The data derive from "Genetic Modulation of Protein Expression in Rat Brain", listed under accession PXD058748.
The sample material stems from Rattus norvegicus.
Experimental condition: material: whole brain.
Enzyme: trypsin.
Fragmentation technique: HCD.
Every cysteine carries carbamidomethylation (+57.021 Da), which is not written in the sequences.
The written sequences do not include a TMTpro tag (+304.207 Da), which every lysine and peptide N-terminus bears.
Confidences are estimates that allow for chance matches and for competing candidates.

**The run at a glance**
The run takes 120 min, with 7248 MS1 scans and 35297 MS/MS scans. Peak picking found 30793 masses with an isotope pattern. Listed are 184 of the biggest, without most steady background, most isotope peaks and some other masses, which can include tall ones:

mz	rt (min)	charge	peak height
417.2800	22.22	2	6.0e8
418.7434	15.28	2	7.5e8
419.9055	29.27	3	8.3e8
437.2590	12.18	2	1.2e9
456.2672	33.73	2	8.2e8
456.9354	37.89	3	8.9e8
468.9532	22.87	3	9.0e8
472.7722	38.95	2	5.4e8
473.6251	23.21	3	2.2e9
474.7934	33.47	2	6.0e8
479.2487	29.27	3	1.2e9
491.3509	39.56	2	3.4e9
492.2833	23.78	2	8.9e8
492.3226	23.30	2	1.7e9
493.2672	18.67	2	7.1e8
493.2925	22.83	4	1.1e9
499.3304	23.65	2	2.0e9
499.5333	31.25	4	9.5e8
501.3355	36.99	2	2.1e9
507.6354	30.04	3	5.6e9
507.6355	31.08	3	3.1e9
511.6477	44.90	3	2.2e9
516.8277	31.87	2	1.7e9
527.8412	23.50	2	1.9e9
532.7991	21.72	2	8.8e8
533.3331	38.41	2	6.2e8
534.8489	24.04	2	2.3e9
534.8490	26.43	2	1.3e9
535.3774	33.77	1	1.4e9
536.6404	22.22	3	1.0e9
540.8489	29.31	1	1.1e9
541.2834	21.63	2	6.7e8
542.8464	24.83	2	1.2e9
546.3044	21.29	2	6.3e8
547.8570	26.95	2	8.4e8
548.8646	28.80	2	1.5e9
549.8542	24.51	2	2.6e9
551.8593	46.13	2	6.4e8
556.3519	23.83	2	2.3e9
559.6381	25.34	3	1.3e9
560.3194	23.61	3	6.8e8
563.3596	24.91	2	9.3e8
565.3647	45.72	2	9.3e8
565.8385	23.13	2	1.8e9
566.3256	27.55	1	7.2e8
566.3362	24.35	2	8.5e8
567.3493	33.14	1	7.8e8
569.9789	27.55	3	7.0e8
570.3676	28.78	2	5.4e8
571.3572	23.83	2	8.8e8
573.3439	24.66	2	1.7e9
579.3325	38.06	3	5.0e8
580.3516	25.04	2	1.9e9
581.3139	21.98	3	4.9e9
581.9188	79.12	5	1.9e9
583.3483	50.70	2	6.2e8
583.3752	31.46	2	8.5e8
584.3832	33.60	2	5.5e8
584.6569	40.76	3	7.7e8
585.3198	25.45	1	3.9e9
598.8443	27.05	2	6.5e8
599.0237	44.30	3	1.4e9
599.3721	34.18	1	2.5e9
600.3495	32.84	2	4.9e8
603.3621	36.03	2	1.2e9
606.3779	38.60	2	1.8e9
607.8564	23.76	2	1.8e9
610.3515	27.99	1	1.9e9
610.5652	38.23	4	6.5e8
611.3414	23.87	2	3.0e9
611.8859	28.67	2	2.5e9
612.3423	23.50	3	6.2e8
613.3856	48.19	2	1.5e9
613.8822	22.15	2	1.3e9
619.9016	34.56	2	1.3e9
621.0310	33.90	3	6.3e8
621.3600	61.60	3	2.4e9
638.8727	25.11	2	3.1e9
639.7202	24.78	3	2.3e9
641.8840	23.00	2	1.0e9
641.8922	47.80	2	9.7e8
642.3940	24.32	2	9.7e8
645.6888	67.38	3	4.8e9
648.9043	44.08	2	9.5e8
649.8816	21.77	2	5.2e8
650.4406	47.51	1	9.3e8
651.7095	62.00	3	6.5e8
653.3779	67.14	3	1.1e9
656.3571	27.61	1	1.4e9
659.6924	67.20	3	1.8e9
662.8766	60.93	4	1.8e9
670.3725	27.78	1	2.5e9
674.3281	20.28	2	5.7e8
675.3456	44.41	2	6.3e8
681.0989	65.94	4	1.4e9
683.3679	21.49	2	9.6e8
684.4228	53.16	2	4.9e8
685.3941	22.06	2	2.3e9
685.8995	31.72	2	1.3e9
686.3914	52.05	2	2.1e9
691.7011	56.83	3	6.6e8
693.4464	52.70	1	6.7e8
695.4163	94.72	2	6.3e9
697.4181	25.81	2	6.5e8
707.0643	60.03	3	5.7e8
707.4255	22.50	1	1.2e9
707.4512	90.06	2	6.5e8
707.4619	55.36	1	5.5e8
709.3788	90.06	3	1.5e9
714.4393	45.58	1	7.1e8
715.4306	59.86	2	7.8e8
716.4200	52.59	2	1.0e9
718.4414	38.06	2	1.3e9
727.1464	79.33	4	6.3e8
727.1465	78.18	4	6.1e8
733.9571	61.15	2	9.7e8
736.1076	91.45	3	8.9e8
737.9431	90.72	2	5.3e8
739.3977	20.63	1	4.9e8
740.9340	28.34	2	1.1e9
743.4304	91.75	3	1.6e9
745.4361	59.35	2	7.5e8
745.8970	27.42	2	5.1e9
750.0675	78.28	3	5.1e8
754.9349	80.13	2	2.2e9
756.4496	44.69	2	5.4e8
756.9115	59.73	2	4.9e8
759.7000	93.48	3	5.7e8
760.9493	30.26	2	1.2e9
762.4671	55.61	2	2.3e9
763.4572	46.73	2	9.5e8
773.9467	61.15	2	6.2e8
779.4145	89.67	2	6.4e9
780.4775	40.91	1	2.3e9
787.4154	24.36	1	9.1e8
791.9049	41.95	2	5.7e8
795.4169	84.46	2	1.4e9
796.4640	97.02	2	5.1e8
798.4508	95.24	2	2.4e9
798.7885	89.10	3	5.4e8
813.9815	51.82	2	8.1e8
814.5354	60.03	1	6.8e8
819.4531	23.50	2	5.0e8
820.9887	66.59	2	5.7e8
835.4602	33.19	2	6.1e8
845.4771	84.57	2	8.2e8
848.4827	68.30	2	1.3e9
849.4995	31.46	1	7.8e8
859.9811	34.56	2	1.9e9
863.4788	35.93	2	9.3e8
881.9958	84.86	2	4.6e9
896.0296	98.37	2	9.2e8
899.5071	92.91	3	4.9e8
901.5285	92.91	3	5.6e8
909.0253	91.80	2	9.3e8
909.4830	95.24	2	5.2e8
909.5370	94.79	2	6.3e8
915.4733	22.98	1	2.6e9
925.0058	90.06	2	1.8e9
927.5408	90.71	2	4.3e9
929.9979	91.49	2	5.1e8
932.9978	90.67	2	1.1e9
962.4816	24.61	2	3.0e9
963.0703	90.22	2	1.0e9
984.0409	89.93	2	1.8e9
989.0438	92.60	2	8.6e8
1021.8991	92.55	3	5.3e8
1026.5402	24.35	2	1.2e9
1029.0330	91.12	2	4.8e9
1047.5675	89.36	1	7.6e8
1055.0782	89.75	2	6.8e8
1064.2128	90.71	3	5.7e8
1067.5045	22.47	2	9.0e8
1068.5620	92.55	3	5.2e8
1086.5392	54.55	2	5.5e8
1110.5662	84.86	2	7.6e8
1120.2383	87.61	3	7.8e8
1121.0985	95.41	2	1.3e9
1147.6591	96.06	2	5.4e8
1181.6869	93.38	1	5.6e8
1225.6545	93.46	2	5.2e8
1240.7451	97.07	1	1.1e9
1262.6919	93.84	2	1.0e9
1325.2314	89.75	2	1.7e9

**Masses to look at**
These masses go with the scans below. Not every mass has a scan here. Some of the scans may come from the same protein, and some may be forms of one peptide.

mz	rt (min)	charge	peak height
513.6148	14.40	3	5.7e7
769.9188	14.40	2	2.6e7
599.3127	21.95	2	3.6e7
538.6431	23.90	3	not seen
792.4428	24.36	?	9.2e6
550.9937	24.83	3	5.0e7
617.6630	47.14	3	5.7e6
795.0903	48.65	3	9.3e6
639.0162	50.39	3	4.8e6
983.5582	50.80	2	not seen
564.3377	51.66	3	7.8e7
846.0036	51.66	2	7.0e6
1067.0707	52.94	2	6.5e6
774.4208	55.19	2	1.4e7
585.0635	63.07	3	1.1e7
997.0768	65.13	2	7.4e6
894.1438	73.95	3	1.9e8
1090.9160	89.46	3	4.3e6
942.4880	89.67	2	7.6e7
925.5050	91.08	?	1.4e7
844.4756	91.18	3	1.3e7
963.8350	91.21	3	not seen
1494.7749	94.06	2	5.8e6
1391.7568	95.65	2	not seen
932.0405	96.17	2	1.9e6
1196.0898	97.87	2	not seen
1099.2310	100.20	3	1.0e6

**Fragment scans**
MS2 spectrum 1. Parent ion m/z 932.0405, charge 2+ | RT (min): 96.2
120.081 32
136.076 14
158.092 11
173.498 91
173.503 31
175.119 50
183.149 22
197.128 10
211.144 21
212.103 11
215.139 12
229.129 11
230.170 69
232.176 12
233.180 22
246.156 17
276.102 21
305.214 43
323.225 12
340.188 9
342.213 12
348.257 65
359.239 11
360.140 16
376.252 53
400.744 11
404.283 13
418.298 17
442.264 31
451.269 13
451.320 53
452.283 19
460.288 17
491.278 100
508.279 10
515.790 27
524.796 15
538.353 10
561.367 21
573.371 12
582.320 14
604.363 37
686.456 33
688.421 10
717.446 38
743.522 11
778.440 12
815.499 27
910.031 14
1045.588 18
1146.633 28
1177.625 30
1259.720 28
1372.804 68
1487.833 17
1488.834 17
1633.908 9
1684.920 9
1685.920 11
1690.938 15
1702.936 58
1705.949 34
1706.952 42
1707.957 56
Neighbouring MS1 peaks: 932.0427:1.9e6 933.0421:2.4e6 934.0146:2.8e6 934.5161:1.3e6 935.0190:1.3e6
Interpreted peaks:
- y1+, 175.119
- y2+, 246.156
- y3+, 359.239
- y4+, 460.288
- y5+, 573.371
- y6+, 686.456
- y7+, 815.499
- y9+, 1045.588
- y10+, 1146.633
- y11+, 1259.720
- y12+, 1372.804
- y13+, 1487.833
- b1+, 376.252
- b2+, 491.278
- b3+, 604.363
- b4+, 717.446
- b8+, 1177.625
- y1-NH3+, 158.092
- y2-NH3+, 229.129
- y3-NH3+, 342.213
- a1+, 348.257
- int. LT-H2O, 197.128
- int. LT, 215.139
- int. TEE, 360.140
- tag ion, 305.214
- y13+ M+1, 1488.834
Rank 1: ADLLTTEEILTLAR
Probability correct: 0.99

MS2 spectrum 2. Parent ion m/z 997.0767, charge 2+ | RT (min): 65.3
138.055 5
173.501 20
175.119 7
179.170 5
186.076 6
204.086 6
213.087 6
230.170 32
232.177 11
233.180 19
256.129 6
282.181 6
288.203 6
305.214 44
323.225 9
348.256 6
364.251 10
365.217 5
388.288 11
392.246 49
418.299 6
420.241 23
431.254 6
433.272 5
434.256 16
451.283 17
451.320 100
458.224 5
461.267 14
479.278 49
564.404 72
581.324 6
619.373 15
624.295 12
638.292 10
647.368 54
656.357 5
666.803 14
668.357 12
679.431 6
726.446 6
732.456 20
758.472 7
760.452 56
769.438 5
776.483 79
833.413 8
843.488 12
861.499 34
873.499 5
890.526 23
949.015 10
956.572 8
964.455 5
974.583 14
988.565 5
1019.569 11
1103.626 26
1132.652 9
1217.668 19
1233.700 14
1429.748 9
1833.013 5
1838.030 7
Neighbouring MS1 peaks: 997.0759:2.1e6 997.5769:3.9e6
Interpreted peaks:
- y1+, 451.320
- y2+, 564.404
- y3+, 679.431
- y4+, 776.483
- y5+, 890.526
- y6+, 1019.569
- y7+, 1132.652
- y8+, 1233.700
- b1+, 392.246
- b2+, 479.278
- b4+, 647.368
- b5+, 760.452
- b6+, 861.499
- b7+, 974.583
- b8+, 1103.626
- b9+, 1217.668
- b11+, 1429.748
- y4-H2O+, 758.472
- y5-NH3+, 873.499
- b2-H2O+, 461.267
- b6-H2O+, 843.488
- b7-H2O+, 956.572
- a1+, 364.251
- a2+, 451.283
- a4+, 619.373
- a5+, 732.456
- p-NH3++, 988.565
- int. PD, 213.087
- int. SPA, 256.129
- int. PAI, 282.181
- int. TLEN, 458.224
- tag ion, 305.214
Rank 1: SSPAITLENPDIK
Probability correct: 0.99

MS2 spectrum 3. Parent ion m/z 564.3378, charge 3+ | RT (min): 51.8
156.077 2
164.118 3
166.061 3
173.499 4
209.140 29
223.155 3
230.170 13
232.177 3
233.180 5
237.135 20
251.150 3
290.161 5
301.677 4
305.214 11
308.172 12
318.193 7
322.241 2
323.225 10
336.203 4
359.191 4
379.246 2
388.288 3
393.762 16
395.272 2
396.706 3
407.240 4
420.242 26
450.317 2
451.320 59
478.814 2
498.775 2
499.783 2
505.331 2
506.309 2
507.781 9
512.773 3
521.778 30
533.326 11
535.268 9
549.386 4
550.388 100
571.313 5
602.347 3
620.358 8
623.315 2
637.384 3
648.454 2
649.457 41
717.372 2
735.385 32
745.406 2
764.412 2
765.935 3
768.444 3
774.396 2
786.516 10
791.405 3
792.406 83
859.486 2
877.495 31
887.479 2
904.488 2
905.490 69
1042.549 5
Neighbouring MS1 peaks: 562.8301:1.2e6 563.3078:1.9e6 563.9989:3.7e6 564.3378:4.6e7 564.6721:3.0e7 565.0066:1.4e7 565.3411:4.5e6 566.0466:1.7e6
Interpreted peaks:
- y1+, 451.320
- y2+, 550.388
- y3+, 649.457
- y4+, 786.516
- y4++, 393.762
- y6++, 478.814
- b1+, 420.242
- b2+, 533.326
- b3+, 620.358
- b4+, 735.385
- b5+, 792.406
- b6+, 905.490
- b7+, 1042.549
- b7++, 521.778
- b8++, 571.313
- b3-H2O+, 602.347
- b4-H2O+, 717.372
- b5-H2O+, 774.396
- b6-H2O+, 887.479
- b7-H2O++, 512.773
- a2+, 505.331
- a5+, 764.412
- a6+, 877.495
- int. HV-CO, 209.140
- int. IH-CO, 223.155
- int. HV, 237.135
- int. IH, 251.150
- int. GIH, 308.172
- int. HVV, 336.203
- int. GIHV, 407.240
- tag ion, 305.214
Rank 1: DLSDGIHVVK
Probability correct: 0.99

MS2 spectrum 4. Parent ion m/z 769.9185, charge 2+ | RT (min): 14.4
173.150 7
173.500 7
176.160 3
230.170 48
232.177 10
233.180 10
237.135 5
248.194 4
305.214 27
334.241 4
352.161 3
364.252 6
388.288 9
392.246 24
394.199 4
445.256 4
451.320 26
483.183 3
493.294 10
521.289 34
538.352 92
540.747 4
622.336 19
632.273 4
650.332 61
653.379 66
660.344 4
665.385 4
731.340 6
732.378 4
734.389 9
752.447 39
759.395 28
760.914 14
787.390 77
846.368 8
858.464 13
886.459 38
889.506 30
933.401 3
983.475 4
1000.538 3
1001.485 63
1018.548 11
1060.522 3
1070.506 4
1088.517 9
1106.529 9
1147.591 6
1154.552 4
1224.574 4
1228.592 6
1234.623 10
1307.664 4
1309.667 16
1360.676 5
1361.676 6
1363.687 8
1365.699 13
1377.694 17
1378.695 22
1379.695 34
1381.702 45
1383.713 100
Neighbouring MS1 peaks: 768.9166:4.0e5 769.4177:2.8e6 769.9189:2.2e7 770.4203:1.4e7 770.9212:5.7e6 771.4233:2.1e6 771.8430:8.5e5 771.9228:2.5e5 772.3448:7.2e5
Interpreted peaks:
- y1+, 451.320
- y2+, 538.352
- y3+, 653.379
- y4+, 752.447
- y5+, 889.506
- y5++, 445.256
- y6+, 1018.548
- y7+, 1147.591
- b1+, 392.246
- b2+, 521.289
- b3+, 650.332
- b4+, 787.390
- b4++, 394.199
- b5+, 886.459
- b6+, 1001.485
- b7+, 1088.517
- y6-H2O+, 1000.538
- b6-H2O+, 983.475
- b7-H2O+, 1070.506
- a1+, 364.252
- a2+, 493.294
- a3+, 622.336
- a4+, 759.395
- a5+, 858.464
- a7+, 1060.522
- p-H2O++, 760.914
- int. HV, 237.135
- int. HVD, 352.161
- tag ion, 305.214
Rank 1: SEEHVDSK
Probability correct: 0.99

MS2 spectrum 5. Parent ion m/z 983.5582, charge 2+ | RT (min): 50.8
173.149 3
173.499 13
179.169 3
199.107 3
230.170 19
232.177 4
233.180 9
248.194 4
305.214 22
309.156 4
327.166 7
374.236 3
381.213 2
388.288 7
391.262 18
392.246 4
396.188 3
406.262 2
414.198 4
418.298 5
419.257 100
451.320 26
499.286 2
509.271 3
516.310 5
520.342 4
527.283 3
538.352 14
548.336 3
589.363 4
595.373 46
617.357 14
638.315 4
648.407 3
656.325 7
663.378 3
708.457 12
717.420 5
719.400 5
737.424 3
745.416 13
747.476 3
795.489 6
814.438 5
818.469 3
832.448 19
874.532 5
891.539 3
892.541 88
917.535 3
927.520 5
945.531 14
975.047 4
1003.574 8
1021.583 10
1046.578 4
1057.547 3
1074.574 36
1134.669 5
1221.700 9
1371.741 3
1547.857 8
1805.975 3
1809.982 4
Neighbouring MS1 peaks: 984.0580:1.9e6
Interpreted peaks:
- y1+, 451.320
- y2+, 538.352
- y3+, 595.373
- y4+, 708.457
- y5+, 795.489
- y6+, 892.541
- y7+, 1021.583
- y8+, 1134.669
- y9+, 1221.700
- y12+, 1547.857
- b1+, 419.257
- b2+, 516.310
- b3+, 617.357
- b4+, 745.416
- b5+, 832.448
- b6+, 945.531
- b7+, 1074.574
- b10+, 1371.741
- y2-H2O+, 520.342
- y6-H2O+, 874.532
- y7-H2O+, 1003.574
- b2-NH3+, 499.286
- b5-H2O+, 814.438
- b6-H2O+, 927.520
- b7-NH3+, 1057.547
- a1+, 391.262
- a3+, 589.363
- a4+, 717.420
- a6+, 917.535
- a7+, 1046.578
- p-NH3++, 975.047
- int. PT, 199.107
- int. PTQ-H2O, 309.156
- int. PTQ, 327.166
- int. PTQS, 414.198
- int. PTQSL, 527.283
- int. PTQSLE, 656.325
- tag ion, 305.214
Rank 1: NPTQSLEPSIGSK
Probability correct: 0.99

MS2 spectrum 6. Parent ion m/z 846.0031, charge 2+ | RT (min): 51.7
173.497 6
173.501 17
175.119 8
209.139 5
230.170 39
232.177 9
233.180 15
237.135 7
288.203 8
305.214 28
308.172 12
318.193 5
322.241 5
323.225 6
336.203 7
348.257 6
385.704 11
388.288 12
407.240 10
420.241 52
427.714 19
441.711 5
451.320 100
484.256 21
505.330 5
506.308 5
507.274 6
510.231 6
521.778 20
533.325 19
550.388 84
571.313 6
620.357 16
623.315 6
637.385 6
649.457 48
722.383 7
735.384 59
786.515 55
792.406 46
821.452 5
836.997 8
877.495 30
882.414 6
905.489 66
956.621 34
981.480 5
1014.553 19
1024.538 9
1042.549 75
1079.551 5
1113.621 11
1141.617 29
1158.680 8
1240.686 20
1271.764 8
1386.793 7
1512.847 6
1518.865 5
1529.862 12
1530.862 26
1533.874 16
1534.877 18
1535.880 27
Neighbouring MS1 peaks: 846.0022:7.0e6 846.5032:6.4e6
The same neutral mass as scan 3, in a different charge state and at about the same time. Recurring here: scan 3's b6+, b7+, b7++, b8++, y1+, y2+, y3+ and y4+.
Interpreted peaks:
- y1+, 451.320
- y2+, 550.388
- y3+, 649.457
- y4+, 786.515
- y6+, 956.621
- y8+, 1158.680
- y9+, 1271.764
- b1+, 420.241
- b2+, 533.325
- b3+, 620.357
- b4+, 735.384
- b5+, 792.406
- b6+, 905.489
- b7+, 1042.549
- b7++, 521.778
- b8+, 1141.617
- b8++, 571.313
- b9+, 1240.686
- b7-H2O+, 1024.538
- a2+, 505.330
- a6+, 877.495
- a7+, 1014.553
- a8+, 1113.621
- p-H2O++, 836.997
- int. HV-CO, 209.139
- int. HV, 237.135
- int. GIH, 308.172
- int. HVV, 336.203
- int. GIHV, 407.240
- tag ion, 305.214
Rank 1: DLSDGIHVVK
Probability correct: 0.99

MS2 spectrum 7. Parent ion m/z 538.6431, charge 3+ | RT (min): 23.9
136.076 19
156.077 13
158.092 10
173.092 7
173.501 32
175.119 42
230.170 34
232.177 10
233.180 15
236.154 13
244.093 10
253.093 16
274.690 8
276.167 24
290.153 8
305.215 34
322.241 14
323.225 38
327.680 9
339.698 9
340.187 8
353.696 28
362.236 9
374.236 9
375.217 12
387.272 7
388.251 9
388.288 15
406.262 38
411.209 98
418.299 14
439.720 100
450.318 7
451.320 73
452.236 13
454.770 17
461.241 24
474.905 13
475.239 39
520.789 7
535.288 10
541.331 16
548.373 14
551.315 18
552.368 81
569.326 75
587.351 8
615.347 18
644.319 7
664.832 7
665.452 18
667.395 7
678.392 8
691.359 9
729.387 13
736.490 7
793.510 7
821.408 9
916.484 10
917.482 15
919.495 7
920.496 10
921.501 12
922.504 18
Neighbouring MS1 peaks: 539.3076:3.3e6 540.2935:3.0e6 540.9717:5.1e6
Interpreted peaks:
- y1+, 451.320
- y2+, 552.368
- y3+, 665.452
- y4+, 736.490
- y5+, 793.510
- y6++, 454.770
- b1+, 406.262
- b2+, 569.326
- b3++, 353.696
- b4+, 821.408
- b4++, 411.209
- b5++, 439.720
- b6++, 475.239
- y5-H2O++, 388.251
- b2-H2O+, 551.315
- a2+, 541.331
- a3+, 678.392
- int. DGA, 244.093
- int. HD, 253.093
- immonium Y, 136.076
- tag ion, 305.215
Rank 1: TYHDGAITK
Probability correct: 0.99

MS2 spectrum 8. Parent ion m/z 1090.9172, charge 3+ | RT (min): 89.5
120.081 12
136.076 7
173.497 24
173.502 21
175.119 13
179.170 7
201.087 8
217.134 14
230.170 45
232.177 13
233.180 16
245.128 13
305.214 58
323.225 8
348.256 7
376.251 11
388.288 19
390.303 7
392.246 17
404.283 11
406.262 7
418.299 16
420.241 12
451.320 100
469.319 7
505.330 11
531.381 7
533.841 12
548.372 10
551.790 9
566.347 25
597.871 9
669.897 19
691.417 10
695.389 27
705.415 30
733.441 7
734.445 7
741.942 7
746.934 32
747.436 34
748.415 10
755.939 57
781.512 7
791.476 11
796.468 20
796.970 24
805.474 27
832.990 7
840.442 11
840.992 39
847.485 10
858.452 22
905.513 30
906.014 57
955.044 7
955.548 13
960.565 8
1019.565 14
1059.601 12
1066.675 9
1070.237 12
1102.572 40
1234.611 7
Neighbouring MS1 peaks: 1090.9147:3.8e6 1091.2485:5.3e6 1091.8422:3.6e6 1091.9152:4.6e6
Interpreted peaks:
- y1+, 451.320
- y2+, 566.347
- y3+, 695.389
- y4+, 858.452
- y6+, 1102.572
- y6++, 551.790
- b1+, 392.246
- b3++, 469.319
- b4+, 1066.675
- b4++, 533.841
- b6++, 597.871
- b8++, 669.897
- b9++, 705.415
- b10++, 755.939
- b11++, 805.474
- b12++, 840.992
- b13++, 905.513
- b14++, 955.044
- b15++, 1019.565
- y4-H2O+, 840.442
- b10-H2O++, 746.934
- b11-H2O++, 796.468
- int. AE, 201.087
- int. PF-CO, 217.134
- int. PF, 245.128
- immonium F, 120.081
- immonium Y, 136.076
- tag ion, 305.214
- b10-H2O++ M+1, 747.436
- b11-H2O++ M+1, 796.970
- b13++ M+1, 906.014
- b14++ M+1, 955.548
Rank 1: SKLEGAGSATVAEVEMPFYEDK
Probability correct: 0.99

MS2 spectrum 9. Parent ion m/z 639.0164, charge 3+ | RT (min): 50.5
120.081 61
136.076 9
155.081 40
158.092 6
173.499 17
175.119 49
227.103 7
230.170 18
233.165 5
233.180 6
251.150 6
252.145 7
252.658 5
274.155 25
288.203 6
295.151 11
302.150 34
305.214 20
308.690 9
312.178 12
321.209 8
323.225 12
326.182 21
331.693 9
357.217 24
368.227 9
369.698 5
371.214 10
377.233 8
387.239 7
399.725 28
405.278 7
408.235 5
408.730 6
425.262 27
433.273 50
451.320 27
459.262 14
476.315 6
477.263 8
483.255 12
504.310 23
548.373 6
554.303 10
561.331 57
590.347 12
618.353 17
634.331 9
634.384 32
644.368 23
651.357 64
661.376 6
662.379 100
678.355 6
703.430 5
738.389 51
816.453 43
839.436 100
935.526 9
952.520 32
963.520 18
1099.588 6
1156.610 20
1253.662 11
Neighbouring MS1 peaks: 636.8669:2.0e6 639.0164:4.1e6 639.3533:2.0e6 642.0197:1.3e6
Interpreted peaks:
- y1+, 175.119
- y2+, 312.178
- y3+, 425.262
- y4+, 554.303
- y5+, 651.357
- y5++, 326.182
- y6+, 738.389
- y6++, 369.698
- y7+, 839.436
- y8+, 952.520
- y9+, 1099.588
- y10+, 1156.610
- y11+, 1253.662
- b1+, 433.273
- b2+, 504.310
- b3+, 561.331
- b4+, 662.379
- b6+, 816.453
- b7+, 963.520
- y1-NH3+, 158.092
- y2-NH3+, 295.151
- y3-NH3+, 408.235
- y5-NH3+, 634.331
- b4-H2O+, 644.368
- a1+, 405.278
- a2+, 476.315
- a4+, 634.384
- a7+, 935.526
- int. PG, 155.081
- int. PE, 227.103
- int. LH, 251.150
- int. PGF, 302.150
- immonium F, 120.081
- tag ion, 305.214
Rank 1: QAGTPGFLTSPELHR
Probability correct: 0.99

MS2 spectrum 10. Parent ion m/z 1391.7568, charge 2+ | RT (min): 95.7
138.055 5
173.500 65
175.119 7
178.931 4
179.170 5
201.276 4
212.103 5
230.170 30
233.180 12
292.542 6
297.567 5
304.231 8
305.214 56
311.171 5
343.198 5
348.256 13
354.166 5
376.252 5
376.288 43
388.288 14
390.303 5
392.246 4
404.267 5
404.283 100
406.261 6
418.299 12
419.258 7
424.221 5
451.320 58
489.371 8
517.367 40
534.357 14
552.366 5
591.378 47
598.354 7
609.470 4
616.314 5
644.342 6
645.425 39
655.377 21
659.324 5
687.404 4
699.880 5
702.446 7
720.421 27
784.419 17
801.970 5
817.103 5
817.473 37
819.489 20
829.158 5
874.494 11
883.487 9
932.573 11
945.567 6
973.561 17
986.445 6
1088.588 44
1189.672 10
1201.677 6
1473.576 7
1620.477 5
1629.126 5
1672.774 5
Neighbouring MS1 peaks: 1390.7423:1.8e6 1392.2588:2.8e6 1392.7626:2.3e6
Interpreted peaks:
- y1+, 451.320
- y2+, 598.354
- y3+, 655.377
- y4+, 784.419
- y5+, 883.487
- b1+, 404.283
- b2+, 517.367
- b3+, 645.425
- b4+, 702.446
- b5+, 817.473
- b6+, 874.494
- b7+, 973.561
- b8+, 1088.588
- b9+, 1201.677
- y2-CH4SO+, 534.357
- y3-CH4SO+, 591.378
- y4-CH4SO+, 720.421
- y5-CH4SO+, 819.489
- y6-CH4SO+, 932.573
- y8-CH4SO+, 1189.672
- a1+, 376.288
- a2+, 489.371
- a7+, 945.567
- int. TLQ, 343.198
- tag ion, 305.214
Rank 1: VIQGDGVDINTLQEIVEGM(+15.99)K
Probability correct: 0.99

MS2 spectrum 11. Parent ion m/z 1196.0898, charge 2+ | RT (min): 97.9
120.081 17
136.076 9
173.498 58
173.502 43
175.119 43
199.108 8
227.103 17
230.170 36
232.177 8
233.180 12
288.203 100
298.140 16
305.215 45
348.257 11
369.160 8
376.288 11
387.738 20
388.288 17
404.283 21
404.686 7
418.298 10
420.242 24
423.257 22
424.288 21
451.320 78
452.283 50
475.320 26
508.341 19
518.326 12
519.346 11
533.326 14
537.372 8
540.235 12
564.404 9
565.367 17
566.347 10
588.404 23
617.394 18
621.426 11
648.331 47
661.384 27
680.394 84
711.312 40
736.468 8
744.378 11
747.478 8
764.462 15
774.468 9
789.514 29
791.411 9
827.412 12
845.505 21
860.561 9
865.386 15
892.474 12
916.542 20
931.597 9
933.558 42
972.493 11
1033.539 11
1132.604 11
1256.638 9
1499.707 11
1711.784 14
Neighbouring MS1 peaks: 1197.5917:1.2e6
Interpreted peaks:
- y1+, 175.119
- y2+, 288.203
- y6+, 648.331
- y13+, 1499.707
- y15+, 1711.784
- b1+, 452.283
- b2+, 565.367
- b3+, 680.394
- b5+, 892.474
- a1+, 424.288
- a2+, 537.372
- immonium F, 120.081
- immonium Y, 136.076
- tag ion, 305.215
Rank 1: FLDPDMYSLLEDSTGDLR
Probability correct: 0.90

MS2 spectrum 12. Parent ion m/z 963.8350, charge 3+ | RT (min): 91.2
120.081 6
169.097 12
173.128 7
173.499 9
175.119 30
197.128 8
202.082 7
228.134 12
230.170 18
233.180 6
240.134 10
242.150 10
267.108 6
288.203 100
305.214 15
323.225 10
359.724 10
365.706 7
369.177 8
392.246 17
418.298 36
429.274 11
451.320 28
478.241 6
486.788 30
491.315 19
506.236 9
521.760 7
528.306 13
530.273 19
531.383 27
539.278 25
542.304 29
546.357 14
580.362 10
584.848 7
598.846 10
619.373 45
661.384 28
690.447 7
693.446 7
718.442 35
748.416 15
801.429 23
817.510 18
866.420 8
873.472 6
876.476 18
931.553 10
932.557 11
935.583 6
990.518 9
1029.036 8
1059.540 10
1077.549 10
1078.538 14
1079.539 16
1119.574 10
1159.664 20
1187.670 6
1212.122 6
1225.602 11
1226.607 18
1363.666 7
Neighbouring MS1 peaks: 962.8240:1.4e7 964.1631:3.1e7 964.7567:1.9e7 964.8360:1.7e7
Interpreted peaks:
- y1+, 175.119
- y2+, 288.203
- y7+, 801.429
- y9+, 1078.538
- y10+, 1225.602
- b1+, 392.246
- b2+, 491.315
- b3+, 619.373
- b4+, 718.442
- b5+, 817.510
- b6+, 931.553
- b8+, 1159.664
- a4+, 690.447
- int. PAA, 240.134
- int. PAAE, 369.177
- int. PAAEH, 506.236
- immonium F, 120.081
- tag ion, 305.214
- b6+ M+1, 932.557
- y9+ M+1, 1079.539
Rank 1: SVQVVNLDPAAEHFNYPVMADIR
Probability correct: 0.99

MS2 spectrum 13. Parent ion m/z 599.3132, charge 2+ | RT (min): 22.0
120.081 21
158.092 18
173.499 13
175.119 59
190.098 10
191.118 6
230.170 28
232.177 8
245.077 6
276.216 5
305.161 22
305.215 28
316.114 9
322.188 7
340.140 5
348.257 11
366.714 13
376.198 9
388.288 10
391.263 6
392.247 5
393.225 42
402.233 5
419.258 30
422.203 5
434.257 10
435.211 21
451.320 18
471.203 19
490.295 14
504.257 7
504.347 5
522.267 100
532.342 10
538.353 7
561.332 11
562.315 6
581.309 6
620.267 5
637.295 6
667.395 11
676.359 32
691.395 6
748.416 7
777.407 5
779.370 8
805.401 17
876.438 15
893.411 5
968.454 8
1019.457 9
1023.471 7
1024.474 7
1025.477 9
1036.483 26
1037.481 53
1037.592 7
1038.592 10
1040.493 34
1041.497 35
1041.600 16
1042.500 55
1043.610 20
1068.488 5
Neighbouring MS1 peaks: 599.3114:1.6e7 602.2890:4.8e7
Interpreted peaks:
- y1+, 175.119
- y2+, 322.188
- y3+, 393.225
- y4+, 522.267
- y5+, 637.295
- y7+, 779.370
- b1+, 419.258
- b2+, 490.295
- b3+, 561.332
- b4+, 676.359
- b5+, 805.401
- b6+, 876.438
- y1-NH3+, 158.092
- y2-NH3+, 305.161
- y3-NH3+, 376.198
- y4-H2O+, 504.257
- y5-NH3+, 620.267
- a1+, 391.263
- a5+, 777.407
- int. DE, 245.077
- int. ADE, 316.114
- immonium F, 120.081
- tag ion, 305.215
Rank 1: NAADEAFR
Probability correct: 0.99

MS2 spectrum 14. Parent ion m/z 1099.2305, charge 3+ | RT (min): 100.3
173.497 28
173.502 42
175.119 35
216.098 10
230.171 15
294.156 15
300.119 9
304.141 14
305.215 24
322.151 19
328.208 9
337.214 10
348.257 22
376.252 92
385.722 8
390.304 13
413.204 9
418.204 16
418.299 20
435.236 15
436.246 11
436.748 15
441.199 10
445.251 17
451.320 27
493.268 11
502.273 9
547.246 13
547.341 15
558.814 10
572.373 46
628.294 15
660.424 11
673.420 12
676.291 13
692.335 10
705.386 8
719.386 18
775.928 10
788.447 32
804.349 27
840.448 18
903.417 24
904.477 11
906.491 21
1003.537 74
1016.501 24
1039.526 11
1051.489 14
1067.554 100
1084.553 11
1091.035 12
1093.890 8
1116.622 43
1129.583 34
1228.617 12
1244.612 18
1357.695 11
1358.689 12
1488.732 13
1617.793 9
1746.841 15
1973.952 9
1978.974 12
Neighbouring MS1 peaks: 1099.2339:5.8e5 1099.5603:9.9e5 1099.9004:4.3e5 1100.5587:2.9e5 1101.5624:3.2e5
Interpreted peaks:
- y1+, 175.119
- y3+, 418.204
- y4+, 547.246
- y5+, 676.291
- y6+, 804.349
- y7+, 903.417
- y8+, 1016.501
- y9+, 1129.583
- y10+, 1244.612
- y11+, 1357.695
- y12+, 1488.732
- b1+, 376.252
- b3+, 572.373
- b4+, 673.420
- b5+, 788.447
- b7+, 1003.537
- b8+, 1116.622
- b11++, 719.386
- b12++, 775.928
- b13++, 840.448
- b14++, 904.477
- a1+, 348.257
- int. TN, 216.098
- int. PSH-H2O, 304.141
- int. PSH, 322.151
- int. PVTD, 413.204
- int. IPSH, 435.236
- int. PVTDTN, 628.294
- int. PSHLEQ, 692.335
- tag ion, 305.215
- y11+ M+1, 1358.689
Rank 1: APVTDTNIPSHLEQMLDILVQEENER
Probability correct: 0.99

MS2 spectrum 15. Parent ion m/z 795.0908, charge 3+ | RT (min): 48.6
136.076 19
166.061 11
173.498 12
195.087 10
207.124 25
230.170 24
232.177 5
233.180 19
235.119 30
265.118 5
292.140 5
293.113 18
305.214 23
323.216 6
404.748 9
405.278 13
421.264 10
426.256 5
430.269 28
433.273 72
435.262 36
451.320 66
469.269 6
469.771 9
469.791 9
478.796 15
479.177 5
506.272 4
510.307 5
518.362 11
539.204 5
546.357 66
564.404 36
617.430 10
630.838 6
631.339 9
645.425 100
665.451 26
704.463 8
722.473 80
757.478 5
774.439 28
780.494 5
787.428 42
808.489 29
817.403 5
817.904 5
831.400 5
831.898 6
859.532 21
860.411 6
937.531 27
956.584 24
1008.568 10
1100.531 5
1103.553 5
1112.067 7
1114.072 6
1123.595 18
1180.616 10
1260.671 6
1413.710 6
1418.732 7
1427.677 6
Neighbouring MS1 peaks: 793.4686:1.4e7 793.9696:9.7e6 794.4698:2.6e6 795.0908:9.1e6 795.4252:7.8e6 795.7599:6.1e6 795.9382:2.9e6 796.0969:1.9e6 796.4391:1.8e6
Interpreted peaks:
- y1+, 451.320
- y2+, 564.404
- y3+, 665.451
- y4+, 722.473
- y5+, 859.532
- y5++, 430.269
- y6+, 956.584
- y6++, 478.796
- y9+, 1260.671
- y9++, 630.838
- b1+, 433.273
- b2+, 546.357
- b3+, 645.425
- b4+, 808.489
- b5+, 937.531
- b6+, 1008.568
- b7+, 1123.595
- b8+, 1180.616
- b10+, 1427.677
- b12++, 831.400
- y4-H2O+, 704.463
- y5-H2O++, 421.264
- y6-H2O++, 469.791
- a1+, 405.278
- a2+, 518.362
- a3+, 617.430
- a4+, 780.494
- int. HG, 195.087
- int. PH-CO, 207.124
- int. PH, 235.119
- int. YE-CO, 265.118
- int. PHG, 292.140
- int. YE, 293.113
- int. YEAD, 479.177
- int. PHGTL, 506.272
- immonium Y, 136.076
- tag ion, 305.214
- y9++ M+1, 631.339
- b12++ M+1, 831.898
Rank 1: QLVYEADGCSPHGTLK
Probability correct: 0.99

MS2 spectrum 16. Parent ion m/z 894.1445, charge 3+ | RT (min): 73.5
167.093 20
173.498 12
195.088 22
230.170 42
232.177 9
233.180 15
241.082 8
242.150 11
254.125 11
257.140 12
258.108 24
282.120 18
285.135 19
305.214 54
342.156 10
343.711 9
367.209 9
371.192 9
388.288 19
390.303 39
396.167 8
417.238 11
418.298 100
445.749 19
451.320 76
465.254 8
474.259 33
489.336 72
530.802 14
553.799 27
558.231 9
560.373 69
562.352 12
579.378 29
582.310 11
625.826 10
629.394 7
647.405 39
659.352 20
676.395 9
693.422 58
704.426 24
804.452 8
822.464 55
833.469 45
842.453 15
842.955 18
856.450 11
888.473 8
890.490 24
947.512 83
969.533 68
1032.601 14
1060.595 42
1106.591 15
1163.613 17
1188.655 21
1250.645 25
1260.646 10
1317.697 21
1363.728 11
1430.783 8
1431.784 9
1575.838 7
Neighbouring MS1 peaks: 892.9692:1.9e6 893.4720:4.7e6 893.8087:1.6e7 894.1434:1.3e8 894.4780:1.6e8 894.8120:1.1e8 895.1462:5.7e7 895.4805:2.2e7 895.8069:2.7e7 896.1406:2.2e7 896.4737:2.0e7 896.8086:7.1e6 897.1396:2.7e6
Interpreted peaks:
- y1+, 451.320
- y2+, 579.378
- y3+, 693.422
- y4+, 822.464
- y5+, 969.533
- y6+, 1106.591
- y6++, 553.799
- y7+, 1163.613
- y7++, 582.310
- y8+, 1250.645
- y8++, 625.826
- y9+, 1363.728
- b1+, 418.298
- b2+, 489.336
- b3+, 560.373
- b4+, 647.405
- b5+, 704.426
- b6+, 833.469
- b7+, 890.490
- b8+, 947.512
- b9+, 1060.595
- b10+, 1188.655
- b11+, 1317.697
- b12+, 1430.783
- b15++, 856.450
- y2-NH3+, 562.352
- y3-NH3+, 676.395
- y4-H2O+, 804.452
- b4-H2O+, 629.394
- a1+, 390.303
- a9+, 1032.601
- p-NH3+++, 888.473
- int. GH-CO, 167.093
- int. GH, 195.088
- int. LQ, 242.150
- int. HF-CO, 257.140
- int. QE, 258.108
- int. SGH, 282.120
- int. HF, 285.135
- int. GHF, 342.156
- int. LQE, 371.192
- tag ion, 305.214
- b12+ M+1, 1431.784
Rank 1: LAASGEGGLQELSGHFENQK
Probability correct: 0.99

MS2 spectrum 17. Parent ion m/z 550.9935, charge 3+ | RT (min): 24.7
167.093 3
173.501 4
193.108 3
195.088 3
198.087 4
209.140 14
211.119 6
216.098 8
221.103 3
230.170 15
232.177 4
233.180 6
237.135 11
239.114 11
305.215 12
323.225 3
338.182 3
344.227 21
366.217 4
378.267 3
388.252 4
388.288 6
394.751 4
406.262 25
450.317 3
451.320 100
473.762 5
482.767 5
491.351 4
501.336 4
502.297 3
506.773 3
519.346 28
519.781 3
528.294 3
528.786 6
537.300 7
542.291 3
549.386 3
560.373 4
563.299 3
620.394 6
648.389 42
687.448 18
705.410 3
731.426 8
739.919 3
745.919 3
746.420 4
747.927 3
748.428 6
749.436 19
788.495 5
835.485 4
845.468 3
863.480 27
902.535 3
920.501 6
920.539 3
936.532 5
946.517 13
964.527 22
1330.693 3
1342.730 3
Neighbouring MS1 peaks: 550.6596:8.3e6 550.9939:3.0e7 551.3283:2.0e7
Interpreted peaks:
- y1+, 451.320
- y3+, 687.448
- y3++, 344.227
- y4+, 788.495
- y4++, 394.751
- y5+, 902.535
- y6++, 502.297
- b1+, 406.262
- b2+, 519.346
- b3+, 648.389
- b4+, 749.436
- b5+, 863.480
- b6+, 964.527
- b2-H2O+, 501.336
- b4-H2O+, 731.426
- b5-H2O+, 845.468
- b6-H2O+, 946.517
- b7-H2O++, 542.291
- a1+, 378.267
- a2+, 491.351
- a3+, 620.394
- a5+, 835.485
- a6+, 936.532
- int. TN-H2O, 198.087
- int. HV-CO, 209.140
- int. TH-CO, 211.119
- int. TN, 216.098
- int. TH-H2O, 221.103
- int. HV, 237.135
- int. TH, 239.114
- int. THV, 338.182
- tag ion, 305.215
Rank 1: TLETNTHVK
Probability correct: 0.99

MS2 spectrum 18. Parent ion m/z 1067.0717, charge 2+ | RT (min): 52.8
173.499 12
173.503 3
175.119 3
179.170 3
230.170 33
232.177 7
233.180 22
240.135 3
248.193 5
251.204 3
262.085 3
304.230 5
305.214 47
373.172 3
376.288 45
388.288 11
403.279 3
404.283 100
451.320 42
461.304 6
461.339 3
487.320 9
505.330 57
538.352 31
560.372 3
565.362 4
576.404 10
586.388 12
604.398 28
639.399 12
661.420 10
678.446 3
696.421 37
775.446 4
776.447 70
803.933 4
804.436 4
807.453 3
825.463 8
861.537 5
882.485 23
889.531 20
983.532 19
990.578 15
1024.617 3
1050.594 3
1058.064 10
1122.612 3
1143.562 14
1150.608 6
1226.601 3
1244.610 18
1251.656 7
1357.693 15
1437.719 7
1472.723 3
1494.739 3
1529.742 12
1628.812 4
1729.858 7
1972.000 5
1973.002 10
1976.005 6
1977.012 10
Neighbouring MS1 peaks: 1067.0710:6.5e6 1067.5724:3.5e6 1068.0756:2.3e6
Interpreted peaks:
- y1+, 451.320
- y2+, 538.352
- y3+, 639.399
- y4+, 696.421
- y5+, 825.463
- y6+, 882.485
- y7+, 983.532
- y8+, 1143.562
- y9+, 1244.610
- y10+, 1357.693
- y11+, 1472.723
- y12+, 1529.742
- y13+, 1628.812
- y14+, 1729.858
- b1+, 404.283
- b2+, 505.330
- b3+, 604.398
- b4+, 661.420
- b5+, 776.447
- b6+, 889.531
- b7+, 990.578
- b8+, 1150.608
- b9+, 1251.656
- b11+, 1437.719
- b12+, 1494.739
- y5-H2O+, 807.453
- y9-H2O+, 1226.601
- b2-H2O+, 487.320
- b3-H2O+, 586.388
- a1+, 376.288
- a3+, 576.404
- a6+, 861.537
- a8+, 1122.612
- p-H2O++, 1058.064
- int. TC, 262.085
- int. TVGD, 373.172
- tag ion, 305.214
Rank 1: VTVGDITCTGEGTSK
Probability correct: 0.99

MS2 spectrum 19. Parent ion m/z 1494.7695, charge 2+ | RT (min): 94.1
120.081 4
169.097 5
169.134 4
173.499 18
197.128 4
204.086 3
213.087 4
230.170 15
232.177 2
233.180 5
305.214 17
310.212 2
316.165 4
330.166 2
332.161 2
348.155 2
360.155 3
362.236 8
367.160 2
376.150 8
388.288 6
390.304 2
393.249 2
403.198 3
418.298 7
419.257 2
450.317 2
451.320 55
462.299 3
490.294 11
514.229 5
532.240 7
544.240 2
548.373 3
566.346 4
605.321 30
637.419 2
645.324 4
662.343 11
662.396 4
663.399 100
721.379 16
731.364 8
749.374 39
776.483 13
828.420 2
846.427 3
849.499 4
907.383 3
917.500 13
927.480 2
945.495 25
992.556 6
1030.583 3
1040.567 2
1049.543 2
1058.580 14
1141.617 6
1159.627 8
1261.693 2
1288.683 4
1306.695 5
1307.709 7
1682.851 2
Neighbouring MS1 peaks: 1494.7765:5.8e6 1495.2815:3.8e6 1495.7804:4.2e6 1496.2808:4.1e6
Interpreted peaks:
- y1+, 451.320
- y2+, 566.346
- y3+, 663.399
- y4+, 776.483
- y6+, 992.556
- y9+, 1307.709
- y12+, 1682.851
- b1+, 362.236
- b2+, 490.294
- b3+, 605.321
- b4+, 662.343
- b5+, 749.374
- b6+, 846.427
- b7+, 945.495
- b8+, 1058.580
- b9+, 1159.627
- b10+, 1306.695
- b5-H2O+, 731.364
- b6-H2O+, 828.420
- b7-H2O+, 927.480
- b8-H2O+, 1040.567
- b9-H2O+, 1141.617
- b10-H2O+, 1288.683
- a2+, 462.299
- a5+, 721.379
- a7+, 917.500
- a8+, 1030.583
- int. PA, 169.097
- int. PV-CO, 169.134
- int. PV, 197.128
- int. PD, 213.087
- int. PVI, 310.212
- int. PAF, 316.165
- int. SEI, 330.166
- int. YPA, 332.161
- int. FPD, 360.155
- int. PDY, 376.150
- int. PAFS, 403.198
- int. PAFSE, 532.240
- int. PDYPA, 544.240
- int. PAFSEI, 645.324
- immonium F, 120.081
- tag ion, 305.214
Rank 1: GQDGSPVITFPDYPAFSEIPDK
Probability correct: 0.90

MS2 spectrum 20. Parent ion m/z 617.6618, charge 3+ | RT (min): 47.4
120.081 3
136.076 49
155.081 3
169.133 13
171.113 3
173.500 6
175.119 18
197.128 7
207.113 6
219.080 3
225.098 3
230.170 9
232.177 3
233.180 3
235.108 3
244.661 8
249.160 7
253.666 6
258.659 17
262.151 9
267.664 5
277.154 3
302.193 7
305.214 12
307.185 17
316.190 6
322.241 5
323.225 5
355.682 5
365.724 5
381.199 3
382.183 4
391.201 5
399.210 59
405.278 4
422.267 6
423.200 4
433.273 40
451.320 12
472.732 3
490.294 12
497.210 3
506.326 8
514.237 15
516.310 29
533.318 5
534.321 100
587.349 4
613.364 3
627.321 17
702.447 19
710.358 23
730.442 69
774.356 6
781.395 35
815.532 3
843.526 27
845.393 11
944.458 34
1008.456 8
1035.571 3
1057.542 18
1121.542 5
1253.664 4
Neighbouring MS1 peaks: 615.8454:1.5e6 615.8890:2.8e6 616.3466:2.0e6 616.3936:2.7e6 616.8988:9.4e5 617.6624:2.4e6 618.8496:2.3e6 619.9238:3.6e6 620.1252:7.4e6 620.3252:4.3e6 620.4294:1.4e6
Interpreted peaks:
- y1+, 175.119
- y2+, 262.151
- y3+, 399.210
- y4+, 514.237
- y5+, 627.321
- y6+, 774.356
- y7+, 845.393
- y7++, 423.200
- y8+, 1008.456
- y9+, 1121.542
- b1+, 433.273
- b2+, 534.321
- b4+, 730.442
- b5+, 843.526
- y3-H2O+, 381.199
- y3-NH3+, 382.183
- y4-NH3+, 497.210
- y6-CH4SO+, 710.358
- y7-CH4SO+, 781.395
- y7-CH4SO++, 391.201
- y8-CH4SO+, 944.458
- y9-CH4SO+, 1057.542
- y11-CH4SO+, 1253.664
- b2-H2O+, 516.310
- b3-H2O+, 613.364
- a1+, 405.278
- a2+, 506.326
- a4+, 702.447
- a5+, 815.532
- int. PV-CO, 169.133
- int. PV, 197.128
- int. YA-CO, 207.113
- int. AM(+15.99), 219.080
- int. HS, 225.098
- int. YA, 235.108
- int. LY-CO, 249.160
- int. LY, 277.154
- immonium Y, 136.076
- tag ion, 305.214
Rank 1: QTPVLYAM(+15.99)LDHSR
Probability correct: 0.99

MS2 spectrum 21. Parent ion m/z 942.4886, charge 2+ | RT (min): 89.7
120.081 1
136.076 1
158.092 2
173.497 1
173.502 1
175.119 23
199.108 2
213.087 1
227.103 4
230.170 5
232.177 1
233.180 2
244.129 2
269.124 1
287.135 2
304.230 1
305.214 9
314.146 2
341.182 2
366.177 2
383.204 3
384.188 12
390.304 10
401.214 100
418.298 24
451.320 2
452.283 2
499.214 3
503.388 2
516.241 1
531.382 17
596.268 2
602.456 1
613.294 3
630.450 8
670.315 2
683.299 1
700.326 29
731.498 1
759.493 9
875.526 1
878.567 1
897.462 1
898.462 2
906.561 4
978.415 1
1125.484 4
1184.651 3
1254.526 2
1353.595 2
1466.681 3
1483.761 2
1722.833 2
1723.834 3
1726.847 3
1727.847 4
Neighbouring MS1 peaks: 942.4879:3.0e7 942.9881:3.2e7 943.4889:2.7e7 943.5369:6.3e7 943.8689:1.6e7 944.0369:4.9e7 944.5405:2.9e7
Interpreted peaks:
- y1+, 175.119
- y3+, 401.214
- y4+, 516.241
- y5+, 613.294
- y6+, 700.326
- y8+, 978.415
- y9+, 1125.484
- y10+, 1254.526
- y11+, 1353.595
- y12+, 1466.681
- b1+, 418.298
- b2+, 531.382
- b3+, 630.450
- b4+, 759.493
- b5+, 906.561
- b7+, 1184.651
- b10+, 1483.761
- y1-NH3+, 158.092
- y2-NH3+, 287.135
- y3-H2O+, 383.204
- y3-NH3+, 384.188
- y4-NH3+, 499.214
- y5-NH3+, 596.268
- y6-NH3+, 683.299
- a1+, 390.304
- a2+, 503.388
- a3+, 602.456
- a4+, 731.498
- a5+, 878.567
- int. PE-CO, 199.108
- int. PD, 213.087
- int. PE, 227.103
- immonium F, 120.081
- immonium Y, 136.076
- tag ion, 305.214
Rank 1: LLVEFYDSPDPER
Probability correct: 0.99

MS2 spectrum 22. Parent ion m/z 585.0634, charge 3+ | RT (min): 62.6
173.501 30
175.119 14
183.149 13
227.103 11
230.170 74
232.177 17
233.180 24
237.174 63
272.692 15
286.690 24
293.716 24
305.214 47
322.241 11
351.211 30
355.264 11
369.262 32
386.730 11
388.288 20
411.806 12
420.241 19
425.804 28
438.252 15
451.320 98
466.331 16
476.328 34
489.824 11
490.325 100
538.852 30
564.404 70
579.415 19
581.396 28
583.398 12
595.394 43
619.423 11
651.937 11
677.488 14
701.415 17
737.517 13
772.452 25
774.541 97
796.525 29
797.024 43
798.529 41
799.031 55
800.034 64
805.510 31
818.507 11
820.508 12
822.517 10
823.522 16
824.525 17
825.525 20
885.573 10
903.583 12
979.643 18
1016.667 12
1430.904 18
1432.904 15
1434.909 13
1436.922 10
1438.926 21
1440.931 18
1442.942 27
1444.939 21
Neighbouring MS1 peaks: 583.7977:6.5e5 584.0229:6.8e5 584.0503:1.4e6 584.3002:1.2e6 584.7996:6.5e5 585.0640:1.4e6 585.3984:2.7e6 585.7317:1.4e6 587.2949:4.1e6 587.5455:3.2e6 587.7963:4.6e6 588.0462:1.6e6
Interpreted peaks:
- y1+, 451.320
- y2+, 564.404
- y3+, 677.488
- y4+, 774.541
- y5+, 903.583
- y6+, 1016.667
- b1+, 737.517
- b1++, 369.262
- b2++, 425.804
- b3+, 979.643
- b3++, 490.325
- b4++, 538.852
- b5++, 595.394
- b6++, 651.937
- y5-H2O+, 885.573
- tag ion, 305.214
Rank 1: KLEPILK
Probability correct: 0.99

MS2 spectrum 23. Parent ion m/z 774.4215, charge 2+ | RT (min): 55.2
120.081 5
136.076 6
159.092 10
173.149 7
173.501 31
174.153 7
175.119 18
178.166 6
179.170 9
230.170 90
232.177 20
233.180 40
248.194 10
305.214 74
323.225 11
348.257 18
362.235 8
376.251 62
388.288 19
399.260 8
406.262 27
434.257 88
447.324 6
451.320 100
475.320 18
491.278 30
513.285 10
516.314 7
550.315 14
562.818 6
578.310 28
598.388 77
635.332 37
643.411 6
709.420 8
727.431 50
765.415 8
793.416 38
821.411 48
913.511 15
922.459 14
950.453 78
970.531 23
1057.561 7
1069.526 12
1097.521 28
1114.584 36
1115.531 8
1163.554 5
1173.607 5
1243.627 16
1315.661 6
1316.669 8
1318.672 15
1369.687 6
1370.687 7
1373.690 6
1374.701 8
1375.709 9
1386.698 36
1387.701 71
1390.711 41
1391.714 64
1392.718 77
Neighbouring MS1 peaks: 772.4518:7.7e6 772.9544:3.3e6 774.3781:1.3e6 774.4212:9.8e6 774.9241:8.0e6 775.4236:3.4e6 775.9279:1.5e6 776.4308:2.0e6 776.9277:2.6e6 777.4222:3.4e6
Interpreted peaks:
- y1+, 451.320
- y2+, 598.388
- y3+, 727.431
- y4+, 913.511
- y5+, 970.531
- y6+, 1057.561
- y7+, 1114.584
- b1+, 434.257
- b2+, 491.278
- b3+, 578.310
- b4+, 635.332
- b5+, 821.411
- b6+, 950.453
- b7+, 1097.521
- y3-H2O+, 709.420
- a1+, 406.262
- a3+, 550.315
- a5+, 793.416
- a6+, 922.459
- a7+, 1069.526
- p-H2O++, 765.415
- immonium F, 120.081
- immonium W, 159.092
- tag ion, 305.214
Rank 1: EGSGWEFK
Probability correct: 0.99

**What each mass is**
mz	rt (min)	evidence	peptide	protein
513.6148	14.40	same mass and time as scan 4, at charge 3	SEEHVDSK	Map2
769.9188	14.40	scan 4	SEEHVDSK	Map2
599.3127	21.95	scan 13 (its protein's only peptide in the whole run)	NAADEAFR	Gpam (rests on one peptide)
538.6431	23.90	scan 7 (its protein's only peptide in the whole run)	TYHDGAITK	Cfd (rests on one peptide)
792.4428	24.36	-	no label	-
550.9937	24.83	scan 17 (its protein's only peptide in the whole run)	TLETNTHVK	Tmod3 (rests on one peptide)
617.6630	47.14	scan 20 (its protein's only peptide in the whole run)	QTPVLYAM(+15.99)LDHSR	Mpz (rests on one peptide)
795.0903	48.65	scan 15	QLVYEADGCSPHGTLK	Iqsec2
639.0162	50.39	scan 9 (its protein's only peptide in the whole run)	QAGTPGFLTSPELHR	Epg5 (rests on one peptide)
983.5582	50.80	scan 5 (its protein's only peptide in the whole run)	NPTQSLEPSIGSK	Fam171b (rests on one peptide)
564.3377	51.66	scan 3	DLSDGIHVVK	Ckap4
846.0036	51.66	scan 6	DLSDGIHVVK	Ckap4
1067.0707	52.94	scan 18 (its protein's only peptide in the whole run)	VTVGDITCTGEGTSK	Prkra (rests on one peptide)
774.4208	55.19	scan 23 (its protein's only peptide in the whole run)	EGSGWEFK	Thtpa (rests on one peptide)
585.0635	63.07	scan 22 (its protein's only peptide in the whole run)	KLEPILK	Aida (rests on one peptide)
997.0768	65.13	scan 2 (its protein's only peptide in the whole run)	SSPAITLENPDIK	Cyb5r3 (rests on one peptide)
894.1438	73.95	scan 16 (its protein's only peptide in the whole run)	LAASGEGGLQELSGHFENQK	Dbn1 (rests on one peptide)
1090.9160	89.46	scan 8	SKLEGAGSATVAEVEMPFYEDK	Map2
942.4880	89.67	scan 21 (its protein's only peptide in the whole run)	LLVEFYDSPDPER	Agpat5 (rests on one peptide)
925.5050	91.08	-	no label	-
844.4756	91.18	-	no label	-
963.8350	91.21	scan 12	SVQVVNLDPAAEHFNYPVMADIR	Gpn3
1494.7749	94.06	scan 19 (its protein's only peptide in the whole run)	GQDGSPVITFPDYPAFSEIPDK	Mcf2l (rests on one peptide)
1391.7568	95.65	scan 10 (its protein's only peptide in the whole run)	VIQGDGVDINTLQEIVEGM(+15.99)K	Nampt (rests on one peptide)
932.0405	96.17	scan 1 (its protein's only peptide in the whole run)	ADLLTTEEILTLAR	Mocs1 (rests on one peptide)
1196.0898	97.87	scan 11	FLDPDMYSLLEDSTGDLR	Gpn3
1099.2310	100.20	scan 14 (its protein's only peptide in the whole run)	APVTDTNIPSHLEQMLDILVQEENER	Fhip2a (rests on one peptide)

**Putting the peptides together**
- Scans 4 and 8: 2 peptides of Microtubule-associated protein 2 (Map2, P15146). These scans cover residues 545-566 and 970-977 of its 1861 residues.
- Scans 11 and 12: 2 peptides of GPN-loop GTPase 3 (Gpn3, Q6R518). These scans cover residues 33-55 and 190-207 of its 284 residues.